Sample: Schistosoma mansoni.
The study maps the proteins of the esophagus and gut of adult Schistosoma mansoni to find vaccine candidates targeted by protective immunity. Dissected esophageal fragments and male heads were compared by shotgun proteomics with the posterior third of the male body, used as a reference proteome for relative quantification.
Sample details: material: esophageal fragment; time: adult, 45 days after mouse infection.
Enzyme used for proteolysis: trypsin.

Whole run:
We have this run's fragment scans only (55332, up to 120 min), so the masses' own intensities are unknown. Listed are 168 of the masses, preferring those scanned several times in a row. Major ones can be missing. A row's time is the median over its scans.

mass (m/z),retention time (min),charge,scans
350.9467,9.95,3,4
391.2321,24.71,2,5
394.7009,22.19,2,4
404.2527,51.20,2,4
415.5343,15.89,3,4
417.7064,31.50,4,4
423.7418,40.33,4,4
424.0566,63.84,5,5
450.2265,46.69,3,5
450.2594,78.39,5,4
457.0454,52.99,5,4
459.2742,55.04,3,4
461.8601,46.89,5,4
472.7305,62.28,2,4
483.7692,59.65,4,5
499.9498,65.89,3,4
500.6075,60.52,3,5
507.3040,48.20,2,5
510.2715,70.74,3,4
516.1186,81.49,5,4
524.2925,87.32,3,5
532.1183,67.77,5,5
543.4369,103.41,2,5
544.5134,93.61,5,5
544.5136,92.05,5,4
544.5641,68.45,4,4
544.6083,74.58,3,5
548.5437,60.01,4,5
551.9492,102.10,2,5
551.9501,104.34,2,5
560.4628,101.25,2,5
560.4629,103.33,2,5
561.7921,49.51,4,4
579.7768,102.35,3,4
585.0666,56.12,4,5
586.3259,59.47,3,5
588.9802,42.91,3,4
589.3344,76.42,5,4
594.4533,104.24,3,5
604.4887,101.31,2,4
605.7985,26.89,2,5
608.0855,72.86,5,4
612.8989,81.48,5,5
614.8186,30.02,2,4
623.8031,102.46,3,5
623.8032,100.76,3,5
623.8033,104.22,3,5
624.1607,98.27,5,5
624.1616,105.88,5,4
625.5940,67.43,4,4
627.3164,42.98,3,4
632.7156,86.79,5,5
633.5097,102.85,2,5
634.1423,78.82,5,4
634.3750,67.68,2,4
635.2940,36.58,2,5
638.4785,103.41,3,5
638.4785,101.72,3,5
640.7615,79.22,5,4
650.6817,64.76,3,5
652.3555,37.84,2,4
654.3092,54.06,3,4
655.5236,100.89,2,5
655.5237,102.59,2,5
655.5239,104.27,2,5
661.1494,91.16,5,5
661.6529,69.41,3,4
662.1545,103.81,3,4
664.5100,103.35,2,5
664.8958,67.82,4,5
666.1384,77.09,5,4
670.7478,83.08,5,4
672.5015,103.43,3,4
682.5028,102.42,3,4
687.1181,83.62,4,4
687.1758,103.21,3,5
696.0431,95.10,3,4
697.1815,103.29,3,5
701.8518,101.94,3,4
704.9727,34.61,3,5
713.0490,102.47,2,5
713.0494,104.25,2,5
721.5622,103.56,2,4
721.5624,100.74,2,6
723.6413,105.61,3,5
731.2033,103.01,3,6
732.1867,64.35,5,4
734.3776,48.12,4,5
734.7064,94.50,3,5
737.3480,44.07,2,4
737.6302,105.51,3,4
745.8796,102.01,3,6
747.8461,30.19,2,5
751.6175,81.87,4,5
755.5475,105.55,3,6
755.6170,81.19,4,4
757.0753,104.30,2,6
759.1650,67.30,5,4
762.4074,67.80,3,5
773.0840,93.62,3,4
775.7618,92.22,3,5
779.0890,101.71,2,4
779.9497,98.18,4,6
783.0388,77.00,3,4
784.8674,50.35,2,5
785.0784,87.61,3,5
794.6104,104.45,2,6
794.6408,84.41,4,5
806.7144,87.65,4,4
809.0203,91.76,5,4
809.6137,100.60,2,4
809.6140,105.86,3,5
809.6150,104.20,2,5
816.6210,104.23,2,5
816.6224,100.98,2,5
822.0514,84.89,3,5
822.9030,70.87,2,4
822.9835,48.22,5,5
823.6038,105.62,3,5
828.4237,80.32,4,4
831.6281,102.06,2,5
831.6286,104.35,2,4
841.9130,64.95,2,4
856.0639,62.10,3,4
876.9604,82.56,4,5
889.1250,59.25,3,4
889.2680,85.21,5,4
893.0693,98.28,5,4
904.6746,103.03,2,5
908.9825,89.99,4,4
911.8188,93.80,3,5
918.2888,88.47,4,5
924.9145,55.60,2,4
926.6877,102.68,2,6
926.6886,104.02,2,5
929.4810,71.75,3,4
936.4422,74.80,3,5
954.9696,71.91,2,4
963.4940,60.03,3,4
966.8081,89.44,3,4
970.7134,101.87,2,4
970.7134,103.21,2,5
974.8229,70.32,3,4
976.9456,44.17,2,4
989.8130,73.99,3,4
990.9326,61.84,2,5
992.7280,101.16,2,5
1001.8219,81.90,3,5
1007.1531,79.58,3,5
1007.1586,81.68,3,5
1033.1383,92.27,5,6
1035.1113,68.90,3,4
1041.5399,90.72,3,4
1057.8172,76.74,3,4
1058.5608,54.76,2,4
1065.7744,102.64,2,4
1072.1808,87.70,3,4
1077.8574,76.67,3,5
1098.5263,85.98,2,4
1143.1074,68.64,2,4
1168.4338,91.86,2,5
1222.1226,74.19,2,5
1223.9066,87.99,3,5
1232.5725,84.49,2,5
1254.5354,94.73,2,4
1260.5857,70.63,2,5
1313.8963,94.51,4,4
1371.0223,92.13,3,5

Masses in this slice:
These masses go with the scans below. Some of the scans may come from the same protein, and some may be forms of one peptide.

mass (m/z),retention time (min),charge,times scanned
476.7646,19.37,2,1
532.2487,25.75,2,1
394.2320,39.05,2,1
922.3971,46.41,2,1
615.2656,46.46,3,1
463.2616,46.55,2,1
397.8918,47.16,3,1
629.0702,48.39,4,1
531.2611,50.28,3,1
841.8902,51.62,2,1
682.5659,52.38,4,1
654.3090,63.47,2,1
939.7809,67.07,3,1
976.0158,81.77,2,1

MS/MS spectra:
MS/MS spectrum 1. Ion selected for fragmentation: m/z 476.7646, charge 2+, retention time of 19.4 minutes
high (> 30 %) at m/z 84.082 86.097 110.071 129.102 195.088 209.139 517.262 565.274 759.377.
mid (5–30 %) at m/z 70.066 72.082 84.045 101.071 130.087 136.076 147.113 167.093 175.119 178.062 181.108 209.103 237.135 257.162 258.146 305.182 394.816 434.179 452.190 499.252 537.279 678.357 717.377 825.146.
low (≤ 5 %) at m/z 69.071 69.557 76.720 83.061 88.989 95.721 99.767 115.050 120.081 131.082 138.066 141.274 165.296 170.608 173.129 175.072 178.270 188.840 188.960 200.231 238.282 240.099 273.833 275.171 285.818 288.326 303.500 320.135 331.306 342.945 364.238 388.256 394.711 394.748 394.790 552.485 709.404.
Best hit: HAENIIQK
P(correct): 99%
Fragment assignments:
84.045  imm(E-H2O)
84.082  imm(K-NH3)
86.097  imm(L/I)
101.071  imm(Q)
110.071  imm(H)
129.102  y1-H2O+
130.087  y1-NH3+
147.113  y1+
181.108  a2+
209.103  b2+
257.162  y2-H2O+
258.146  y2-NH3+
275.171  y2+
320.135  b3-H2O+
388.256  y3+
434.179  b4-H2O+
452.190  b4+
537.279  a5+
565.274  b5+
678.357  b6+

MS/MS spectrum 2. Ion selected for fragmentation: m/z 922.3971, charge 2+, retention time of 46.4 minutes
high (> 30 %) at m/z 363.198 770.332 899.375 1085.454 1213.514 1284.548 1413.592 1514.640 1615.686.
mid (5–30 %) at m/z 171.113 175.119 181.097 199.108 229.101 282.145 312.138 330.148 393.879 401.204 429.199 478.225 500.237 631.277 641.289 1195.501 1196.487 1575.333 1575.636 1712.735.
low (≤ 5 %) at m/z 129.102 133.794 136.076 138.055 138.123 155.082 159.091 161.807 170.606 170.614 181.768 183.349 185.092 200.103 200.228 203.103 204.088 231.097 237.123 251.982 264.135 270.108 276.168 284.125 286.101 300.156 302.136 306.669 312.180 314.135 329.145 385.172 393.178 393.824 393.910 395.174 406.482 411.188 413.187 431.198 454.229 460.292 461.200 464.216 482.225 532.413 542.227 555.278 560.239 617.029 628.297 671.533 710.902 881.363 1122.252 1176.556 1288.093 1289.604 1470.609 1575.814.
Best hit: MPTTEAQWEEYDSTR
P(correct): 99%
Fragment assignments:
136.076  imm(Y)
159.091  imm(W)
171.113  int(PT-CO)
175.119  y1+
181.097  int(PT-H2O)
185.092  int(TT-H2O)
199.108  int(PT)
200.103  int(AQ)
203.103  int(TT)
229.101  b2+
231.097  int(TE)
276.168  y2+
282.145  int(PTT-H2O)
284.125  int(TEA-H2O)
300.156  int(PTT)
302.136  int(TEA)
312.138  b3-H2O+
329.145  int(EAQ)
330.148  b3+
363.198  y3+
413.187  b4-H2O+
429.199  int(PTTE)
431.198  b4+
461.200  y4-NH3+
478.225  y4+
500.237  int(PTTEA)
542.227  b5-H2O+
560.239  b5+
628.297  int(PTTEAQ)
631.277  b6+
641.289  y5+
770.332  y6+
881.363  y7-H2O+
899.375  y7+
1085.454  y8+
1195.501  y9-H2O+
1196.487  y9-NH3+
1213.514  y9+
1284.548  y10+
1413.592  y11+
1514.640  y12+
1615.686  y13+
1712.735  y14+

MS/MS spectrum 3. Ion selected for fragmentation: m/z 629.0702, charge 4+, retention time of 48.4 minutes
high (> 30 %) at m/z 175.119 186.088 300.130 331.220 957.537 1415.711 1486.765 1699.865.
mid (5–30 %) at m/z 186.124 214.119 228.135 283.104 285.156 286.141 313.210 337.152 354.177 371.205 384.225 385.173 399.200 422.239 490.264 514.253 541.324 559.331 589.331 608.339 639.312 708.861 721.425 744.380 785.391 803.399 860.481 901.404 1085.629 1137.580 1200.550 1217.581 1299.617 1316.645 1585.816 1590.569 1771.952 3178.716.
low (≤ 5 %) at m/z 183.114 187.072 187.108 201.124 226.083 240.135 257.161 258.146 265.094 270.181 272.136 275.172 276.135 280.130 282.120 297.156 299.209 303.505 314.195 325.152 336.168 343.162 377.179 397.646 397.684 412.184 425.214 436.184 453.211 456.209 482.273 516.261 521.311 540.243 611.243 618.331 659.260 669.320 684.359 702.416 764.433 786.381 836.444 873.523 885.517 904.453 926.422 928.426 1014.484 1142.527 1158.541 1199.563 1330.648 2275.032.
Best hit: (+57.02)-DLLAADGLLYLDRSHPESLSDR
P(correct): 30%
Fragment assignments:
175.119  y1+
258.146  a2+
272.136  y2-H2O+
286.141  b2+
343.162  y9+++
377.179  y3+
490.264  y4+
514.253  y9++
785.391  y7-H2O+
803.399  y7+
904.453  b16++
1486.765  b13+

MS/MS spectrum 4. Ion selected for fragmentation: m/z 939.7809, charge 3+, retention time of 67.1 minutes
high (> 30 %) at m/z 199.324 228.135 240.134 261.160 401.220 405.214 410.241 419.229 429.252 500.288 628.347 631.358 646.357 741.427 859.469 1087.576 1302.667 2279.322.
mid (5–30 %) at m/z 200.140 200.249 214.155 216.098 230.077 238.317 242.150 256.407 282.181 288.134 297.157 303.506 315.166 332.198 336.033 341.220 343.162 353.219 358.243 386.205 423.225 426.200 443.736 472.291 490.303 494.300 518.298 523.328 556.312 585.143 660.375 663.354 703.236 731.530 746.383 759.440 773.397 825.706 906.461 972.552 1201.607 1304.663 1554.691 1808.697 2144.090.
Best hit: LNDTQNDGNIDDSITNDIIDHSFIK
P(correct): 90%
Fragment assignments:
200.140  a2+
228.135  b2+
315.166  a3+
343.162  b3+
426.200  b4-H2O+
494.300  y4+
631.358  y5+
746.383  y6+
859.469  y7+
972.552  y8+
1087.576  y9+
1201.607  y10+
1302.667  y11+

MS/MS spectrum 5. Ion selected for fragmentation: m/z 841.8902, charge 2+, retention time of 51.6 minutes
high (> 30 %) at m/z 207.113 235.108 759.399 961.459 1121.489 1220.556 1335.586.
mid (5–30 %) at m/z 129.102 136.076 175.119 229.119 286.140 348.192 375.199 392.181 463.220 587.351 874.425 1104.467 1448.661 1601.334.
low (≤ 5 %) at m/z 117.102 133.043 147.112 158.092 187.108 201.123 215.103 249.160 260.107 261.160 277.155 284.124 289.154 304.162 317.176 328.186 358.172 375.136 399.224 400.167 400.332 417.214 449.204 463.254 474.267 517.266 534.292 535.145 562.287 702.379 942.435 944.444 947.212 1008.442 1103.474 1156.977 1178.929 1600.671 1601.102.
Best hit: AYLDVC(+57.02)SDGDLVAER
P(correct): 99%
Fragment assignments:
133.043  imm(C(cam))
136.076  imm(Y)
158.092  y1-NH3+
175.119  y1+
187.108  int(DV-CO)
201.123  int(LD-CO)
207.113  a2+
215.103  int(DV)
229.119  int(LD)
235.108  b2+
249.160  int(YL-CO)
260.107  int(VC(+57.02))
277.155  int(YL)
286.140  int(GDL)
304.162  y2+
328.186  int(LDV)
348.192  b3+
358.172  y3-NH3+
375.136  int(DVC(+57.02))
375.199  y3+
392.181  int(YLD)
399.224  int(DLVA)
463.220  b4+
474.267  y4+
534.292  a5+
562.287  b5+
587.351  y5+
702.379  y6+
759.399  y7+
874.425  y8+
961.459  y9+
1103.474  y10-H2O+
1104.467  y10-NH3+
1121.489  y10+
1220.556  y11+
1335.586  y12+
1448.661  y13+

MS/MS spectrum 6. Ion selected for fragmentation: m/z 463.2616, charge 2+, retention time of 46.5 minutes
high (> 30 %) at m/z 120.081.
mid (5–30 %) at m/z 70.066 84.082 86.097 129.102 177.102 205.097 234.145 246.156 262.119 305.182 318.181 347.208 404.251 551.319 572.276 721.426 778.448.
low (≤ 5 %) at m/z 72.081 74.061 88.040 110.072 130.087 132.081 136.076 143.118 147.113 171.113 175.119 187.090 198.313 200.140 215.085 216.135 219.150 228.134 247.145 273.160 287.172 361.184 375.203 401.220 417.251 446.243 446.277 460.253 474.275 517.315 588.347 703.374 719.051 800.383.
Best hit: FGGIFVASK
P(correct): 99%
Fragment assignments:
72.081  imm(V)
84.082  imm(K-NH3)
86.097  imm(L/I)
120.081  imm(F)
129.102  y1-H2O+
130.087  y1-NH3+
143.118  int(GI-CO)
147.113  y1+
171.113  int(GI)
177.102  a2+
205.097  b2+
216.135  y2-H2O+
219.150  int(FV-CO)
228.134  int(GGI)
234.145  y2+
247.145  int(FV)
262.119  b3+
287.172  y3-H2O+
305.182  y3+
318.181  int(GIF)
347.208  a4+
375.203  b4+
404.251  y4+
417.251  int(GIFV)
551.319  y5+
721.426  y7+
778.448  y8+

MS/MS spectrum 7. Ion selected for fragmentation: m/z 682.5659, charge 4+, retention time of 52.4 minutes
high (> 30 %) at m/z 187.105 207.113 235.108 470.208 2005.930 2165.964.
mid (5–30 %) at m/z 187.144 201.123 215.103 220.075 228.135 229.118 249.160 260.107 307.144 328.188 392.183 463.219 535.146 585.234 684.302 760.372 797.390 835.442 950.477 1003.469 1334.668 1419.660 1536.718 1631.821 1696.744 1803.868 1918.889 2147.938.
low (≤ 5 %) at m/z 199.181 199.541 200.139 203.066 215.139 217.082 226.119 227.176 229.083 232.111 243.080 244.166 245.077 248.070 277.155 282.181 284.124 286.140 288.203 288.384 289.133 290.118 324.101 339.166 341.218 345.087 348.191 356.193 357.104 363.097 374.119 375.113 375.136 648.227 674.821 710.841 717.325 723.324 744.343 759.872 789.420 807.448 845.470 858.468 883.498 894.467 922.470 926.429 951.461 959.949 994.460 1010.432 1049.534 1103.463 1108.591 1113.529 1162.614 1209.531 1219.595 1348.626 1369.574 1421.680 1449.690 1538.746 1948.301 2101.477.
Relative to scan 5, this peptide measures about 1044.47 Da heavier. Shared peaks include that scan's b2+, b3+ and b4+. Moved by the same mass: scan 5's y1+ to 1219.595 (y9+ here), y2+ to 1348.626 (y10+ here), y3+ to 1419.660 (y11+ here), y5+ to 1631.821 (y13+ here), y7+ to 1803.868 (y15+ here).
Best hit: AYLDVC(+57.02)SDGDLVAERHELVDYC(+57.02)K
P(correct): 99%
Fragment assignments:
201.123  int(LD-CO)
203.066  int(SD)
207.113  a2+
215.103  int(DV)
220.075  int(C(+57.02)S-CO)
229.118  int(LD)
232.111  int(VC(+57.02)-CO)
235.108  b2+
248.070  int(C(+57.02)S)
249.160  int(YL-CO)
260.107  int(VC(+57.02))
277.155  int(YL)
286.140  int(GDL)
289.133  y2-H2O+
290.118  y2-NH3+
307.144  y2+
324.101  int(YC(+57.02))
328.188  int(LDV)
345.087  int(C(+57.02)SD-H2O)
348.191  b3+
363.097  int(C(+57.02)SD)
375.113  int(SDGD)
375.136  int(DVC(+57.02))
392.183  int(YLD)
463.219  b4+
470.208  y3+
585.234  y4+
674.821  y10++
684.302  y5+
759.872  y12++
797.390  y6+
926.429  y7+
959.949  y16++
994.460  y17-H2O++
1003.469  y17++
1219.595  y9+
1348.626  y10+
1419.660  y11+
1631.821  y13+
1803.868  y15+
1918.889  y16+
2005.930  y17+
2147.938  y18-H2O+
2165.964  y18+

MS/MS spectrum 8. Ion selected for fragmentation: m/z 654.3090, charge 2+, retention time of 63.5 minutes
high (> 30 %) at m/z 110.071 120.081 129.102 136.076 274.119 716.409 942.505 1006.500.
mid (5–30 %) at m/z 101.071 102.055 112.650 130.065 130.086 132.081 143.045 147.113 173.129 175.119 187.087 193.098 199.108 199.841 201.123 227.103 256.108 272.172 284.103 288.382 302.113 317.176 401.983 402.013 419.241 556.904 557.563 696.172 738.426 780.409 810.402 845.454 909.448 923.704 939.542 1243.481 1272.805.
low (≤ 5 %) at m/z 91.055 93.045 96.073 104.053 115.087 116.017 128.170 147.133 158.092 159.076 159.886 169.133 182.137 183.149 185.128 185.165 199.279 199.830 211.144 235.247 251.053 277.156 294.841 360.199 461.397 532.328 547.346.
Best hit: DWPETM(+15.99)LFPR
P(correct): 99%
Fragment assignments:
102.055  imm(E)
104.053  imm(M)
120.081  imm(F)
158.092  y1-NH3+
175.119  y1+
272.172  y2+
274.119  a2+
284.103  b2-H2O+
302.113  b2+
419.241  y3+
532.328  y4+
716.409  y6-CH4SO+
780.409  y6+
845.454  y7-CH4SO+
909.448  y7+
942.505  y8-CH4SO+
1006.500  y8+

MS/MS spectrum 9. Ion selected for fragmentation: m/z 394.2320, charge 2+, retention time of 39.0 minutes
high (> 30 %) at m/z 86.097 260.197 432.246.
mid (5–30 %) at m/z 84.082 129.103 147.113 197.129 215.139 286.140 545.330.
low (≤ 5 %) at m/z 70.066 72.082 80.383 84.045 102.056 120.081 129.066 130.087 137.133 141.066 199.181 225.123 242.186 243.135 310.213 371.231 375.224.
Best hit: ELIGDLK
P(correct): 99%
Fragment assignments:
84.045  imm(E-H2O)
84.082  imm(K-NH3)
86.097  imm(L/I)
102.056  a1+
129.103  y1-H2O+
130.087  y1-NH3+
147.113  y1+
215.139  a2+
225.123  b2-H2O+
242.186  y2-H2O+
243.135  b2+
260.197  y2+
286.140  int(IGD)
375.224  y3+
432.246  y4+
545.330  y5+

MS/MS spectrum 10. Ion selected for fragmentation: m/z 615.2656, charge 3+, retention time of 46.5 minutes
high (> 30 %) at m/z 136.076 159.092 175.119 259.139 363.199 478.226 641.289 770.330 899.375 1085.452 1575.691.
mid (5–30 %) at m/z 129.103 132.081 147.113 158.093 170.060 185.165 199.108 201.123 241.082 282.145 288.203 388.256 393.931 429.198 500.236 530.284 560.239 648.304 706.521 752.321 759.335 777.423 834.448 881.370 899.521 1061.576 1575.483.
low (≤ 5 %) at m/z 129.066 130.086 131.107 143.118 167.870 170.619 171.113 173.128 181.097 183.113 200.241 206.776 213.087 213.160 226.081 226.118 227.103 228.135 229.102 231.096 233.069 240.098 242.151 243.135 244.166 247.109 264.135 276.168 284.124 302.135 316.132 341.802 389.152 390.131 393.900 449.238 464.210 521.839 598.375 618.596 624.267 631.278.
Same neutral mass as scan 2, in a different charge state and at about the same time. Recurring here: that scan's y1+, y2+, y3+, y4+, y5+, y6+, y7+ and y8+.
Best hit: MPTTEAQWEEYDSTR
P(correct): 99%
Fragment assignments:
136.076  imm(Y)
158.093  y1-NH3+
159.092  imm(W)
171.113  int(PT-CO)
175.119  y1+
181.097  int(PT-H2O)
199.108  int(PT)
213.087  int(TE-H2O)
229.102  b2+
231.096  int(TE)
259.139  y2-NH3+
276.168  y2+
284.124  int(TEA-H2O)
302.135  int(TEA)
316.132  int(WE)
363.199  y3+
429.198  int(PTTE)
478.226  y4+
500.236  int(PTTEA)
560.239  b5+
624.267  y5-NH3+
631.278  b6+
641.289  y5+
752.321  y6-H2O+
759.335  b7+
770.330  y6+
881.370  y7-H2O+
899.375  y7+
1085.452  y8+

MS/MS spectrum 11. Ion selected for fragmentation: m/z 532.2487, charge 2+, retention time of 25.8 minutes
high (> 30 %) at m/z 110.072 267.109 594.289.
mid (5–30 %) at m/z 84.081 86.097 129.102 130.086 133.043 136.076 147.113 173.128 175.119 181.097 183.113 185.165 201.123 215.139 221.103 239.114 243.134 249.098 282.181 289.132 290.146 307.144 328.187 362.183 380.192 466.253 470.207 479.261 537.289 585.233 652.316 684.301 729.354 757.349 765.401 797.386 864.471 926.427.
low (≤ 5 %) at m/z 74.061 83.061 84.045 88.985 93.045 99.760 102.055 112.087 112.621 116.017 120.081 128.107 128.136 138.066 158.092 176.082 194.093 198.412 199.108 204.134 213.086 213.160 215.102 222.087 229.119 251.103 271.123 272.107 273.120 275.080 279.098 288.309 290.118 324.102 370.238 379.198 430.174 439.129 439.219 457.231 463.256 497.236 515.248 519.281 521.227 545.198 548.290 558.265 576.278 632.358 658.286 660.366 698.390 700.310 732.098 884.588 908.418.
Relative to scan 7, this peptide measures about 1663.75 Da lighter. The peaks in common include scan 7's y2+, y3+, y4+, y5+, y6+ and y7+.
Best hit: HELVDYC(+57.02)K
P(correct): 99%
Fragment assignments:
84.045  imm(E-H2O)
84.081  imm(K-NH3)
86.097  imm(L/I)
102.055  imm(E)
110.072  imm(H)
129.102  y1-H2O+
130.086  y1-NH3+
133.043  imm(C(cam))
136.076  imm(Y)
147.113  y1+
185.165  int(LV-CO)
213.160  int(LV)
215.102  int(VD)
215.139  int(EL-CO)
239.114  a2+
243.134  int(EL)
249.098  b2-H2O+
251.103  int(DY-CO)
267.109  b2+
279.098  int(DY)
289.132  y2-H2O+
290.118  y2-NH3+
307.144  y2+
324.102  int(YC(+57.02))
328.187  int(LVD)
362.183  b3-H2O+
380.192  b3+
439.129  int(DYC(+57.02))
457.231  int(ELVD)
470.207  y3+
479.261  b4+
576.278  b5-H2O+
585.233  y4+
594.289  b5+
684.301  y5+
729.354  a6+
757.349  b6+
797.386  y6+
908.418  y7-H2O+
926.427  y7+
Probable second peptide in the scan: VTVIDAPGHR [z=2] - y1+ 175.119, b2+ 201.123, y4+ 466.253, y5+ 537.289, y6+ 652.316, y7+ 765.401, y8+ 864.471

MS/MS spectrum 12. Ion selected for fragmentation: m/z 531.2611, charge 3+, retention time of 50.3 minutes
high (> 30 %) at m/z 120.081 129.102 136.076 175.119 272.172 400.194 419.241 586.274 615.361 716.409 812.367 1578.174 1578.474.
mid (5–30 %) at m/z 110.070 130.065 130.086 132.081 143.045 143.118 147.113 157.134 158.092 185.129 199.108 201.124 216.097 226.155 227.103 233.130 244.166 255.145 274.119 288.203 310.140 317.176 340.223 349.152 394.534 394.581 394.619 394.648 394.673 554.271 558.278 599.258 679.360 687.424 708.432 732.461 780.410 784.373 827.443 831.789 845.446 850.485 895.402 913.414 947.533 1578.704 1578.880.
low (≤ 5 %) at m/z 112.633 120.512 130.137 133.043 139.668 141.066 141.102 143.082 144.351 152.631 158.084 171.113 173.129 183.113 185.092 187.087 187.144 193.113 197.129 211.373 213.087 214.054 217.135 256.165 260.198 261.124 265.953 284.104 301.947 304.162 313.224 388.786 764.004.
Compared with scan 8, the neutral mass is about 284.16 Da heavier. The peaks in common include that scan's y1+, y2+, y3+ and y6+. Shifted by that mass: scan 8's b2+ to 586.274 (b5+ here).
Best hit: AGRDWPETM(+15.99)LFPR
P(correct): 99%
Fragment assignments:
120.081  imm(F)
158.092  y1-NH3+
175.119  y1+
255.145  y2-NH3+
272.172  y2+
400.194  b4+
419.241  y3+
558.278  a5+
586.274  b5+
615.361  y5-CH4SO+
679.360  y5+
716.409  y6-CH4SO+
780.410  y6+
784.373  a7+
812.367  b7+
845.446  y7-CH4SO+
895.402  b8-H2O+
913.414  b8+

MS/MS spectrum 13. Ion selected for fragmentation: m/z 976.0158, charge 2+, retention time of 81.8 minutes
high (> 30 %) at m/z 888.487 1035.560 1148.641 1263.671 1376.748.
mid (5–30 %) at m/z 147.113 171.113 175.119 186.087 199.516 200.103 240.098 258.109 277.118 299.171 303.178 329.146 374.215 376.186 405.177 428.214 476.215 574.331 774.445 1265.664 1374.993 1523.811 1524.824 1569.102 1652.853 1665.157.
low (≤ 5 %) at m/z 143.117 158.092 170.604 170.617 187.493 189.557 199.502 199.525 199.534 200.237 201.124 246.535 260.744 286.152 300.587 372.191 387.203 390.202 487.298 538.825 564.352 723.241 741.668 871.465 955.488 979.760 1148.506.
Best hit: VAQEFIDLFNSISLAQR
P(correct): 99%
Fragment assignments:
143.117  a2+
158.092  y1-NH3+
171.113  b2+
175.119  y1+
200.103  int(AQ)
201.124  int(SI)
240.098  int(QE-H2O)
258.109  int(QE)
277.118  int(EF)
286.152  y2-NH3+
299.171  b3+
303.178  y2+
329.146  int(AQE)
372.191  int(EFI-H2O)
374.215  y3+
376.186  int(FID)
390.202  int(EFI)
405.177  int(QEF)
428.214  b4+
476.215  int(AQEF)
487.298  y4+
574.331  y5+
774.445  y7+
871.465  y8-NH3+
888.487  y8+
1035.560  y9+
1148.641  y10+
1263.671  y11+
1376.748  y12+
1523.811  y13+
1524.824  y13+ isotope
1652.853  y14+

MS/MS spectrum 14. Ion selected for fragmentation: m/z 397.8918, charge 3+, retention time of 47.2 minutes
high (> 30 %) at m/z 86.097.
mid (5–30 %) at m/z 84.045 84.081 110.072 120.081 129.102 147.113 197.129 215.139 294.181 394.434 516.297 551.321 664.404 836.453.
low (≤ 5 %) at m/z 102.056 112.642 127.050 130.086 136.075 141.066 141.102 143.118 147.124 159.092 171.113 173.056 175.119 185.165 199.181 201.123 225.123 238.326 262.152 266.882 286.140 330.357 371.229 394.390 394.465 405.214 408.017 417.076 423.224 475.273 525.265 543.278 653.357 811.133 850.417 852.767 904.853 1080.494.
Compared with scan 9, the neutral mass is about 404.20 Da heavier. Shared peaks include that scan's y1+. Shifted by that mass: that scan's y2+ to 664.404 (y5+ here), y4+ to 836.453 (y7+ here).
Best hit: ELIGDLKEFK
P(correct): 99%
Fragment assignments:
84.045  imm(E-H2O)
84.081  imm(K-NH3)
86.097  imm(L/I)
102.056  a1+
120.081  imm(F)
129.102  y1-H2O+
130.086  y1-NH3+
143.118  int(IG-CO)
147.113  y1+
171.113  int(IG)
173.056  int(GD)
215.139  a2+
225.123  b2-H2O+
286.140  int(IGD)
294.181  y2+
371.229  int(LKE)
405.214  y3-H2O+
423.224  y3+
475.273  y8++
551.321  y4+
664.404  y5+
836.453  y7+

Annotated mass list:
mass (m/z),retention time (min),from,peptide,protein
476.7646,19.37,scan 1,HAENIIQK,non-specific serine/threonine protein kinase (A0A3Q0KVJ0)
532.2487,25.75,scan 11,HELVDYC(+57.02)K,Tegument-associated antigen (B8YCP4)
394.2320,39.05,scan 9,ELIGDLK,Tegument-associated antigen (B8YCP4)
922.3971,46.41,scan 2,MPTTEAQWEEYDSTR,inx
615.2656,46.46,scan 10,MPTTEAQWEEYDSTR,inx
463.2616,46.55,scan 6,FGGIFVASK,inx
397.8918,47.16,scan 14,ELIGDLKEFK,Tegument-associated antigen (B8YCP4)
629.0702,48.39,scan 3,(+57.02)-DLLAADGLLYLDRSHPESLSDR (only a guess),"non-specific serine/threonine protein kinase (A0A3Q0KVJ0), if the peptide is right"
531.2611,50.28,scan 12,AGRDWPETM(+15.99)LFPR,inx
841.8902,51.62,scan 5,AYLDVC(+57.02)SDGDLVAER,Tegument-associated antigen (B8YCP4)
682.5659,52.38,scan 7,AYLDVC(+57.02)SDGDLVAERHELVDYC(+57.02)K,Tegument-associated antigen (B8YCP4)
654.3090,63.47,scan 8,DWPETM(+15.99)LFPR,inx
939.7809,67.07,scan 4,LNDTQNDGNIDDSITNDIIDHSFIK,non-specific serine/threonine protein kinase (A0A3Q0KVJ0)
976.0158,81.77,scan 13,VAQEFIDLFNSISLAQR,inx

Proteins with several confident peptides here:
- Scans 1 and 4: 2 peptides of non-specific serine/threonine protein kinase (A0A3Q0KVJ0). These scans cover residues 565-572 and 1330-1354 of its 2350 residues. Scan 3 may belong here too.
- Scans 2, 6, 8, 10, 12 and 13: 5 peptides of Innexin (inx, A0A3Q0KNK2). These scans cover residues 2-18, 88-102, 194-202 and 284-296 of its 453 residues.
- Scans 5, 7, 9, 11 and 14: 5 peptides of Tegument-associated antigen (B8YCP4). These scans cover residues 8-30 and 113-122 of its 183 residues.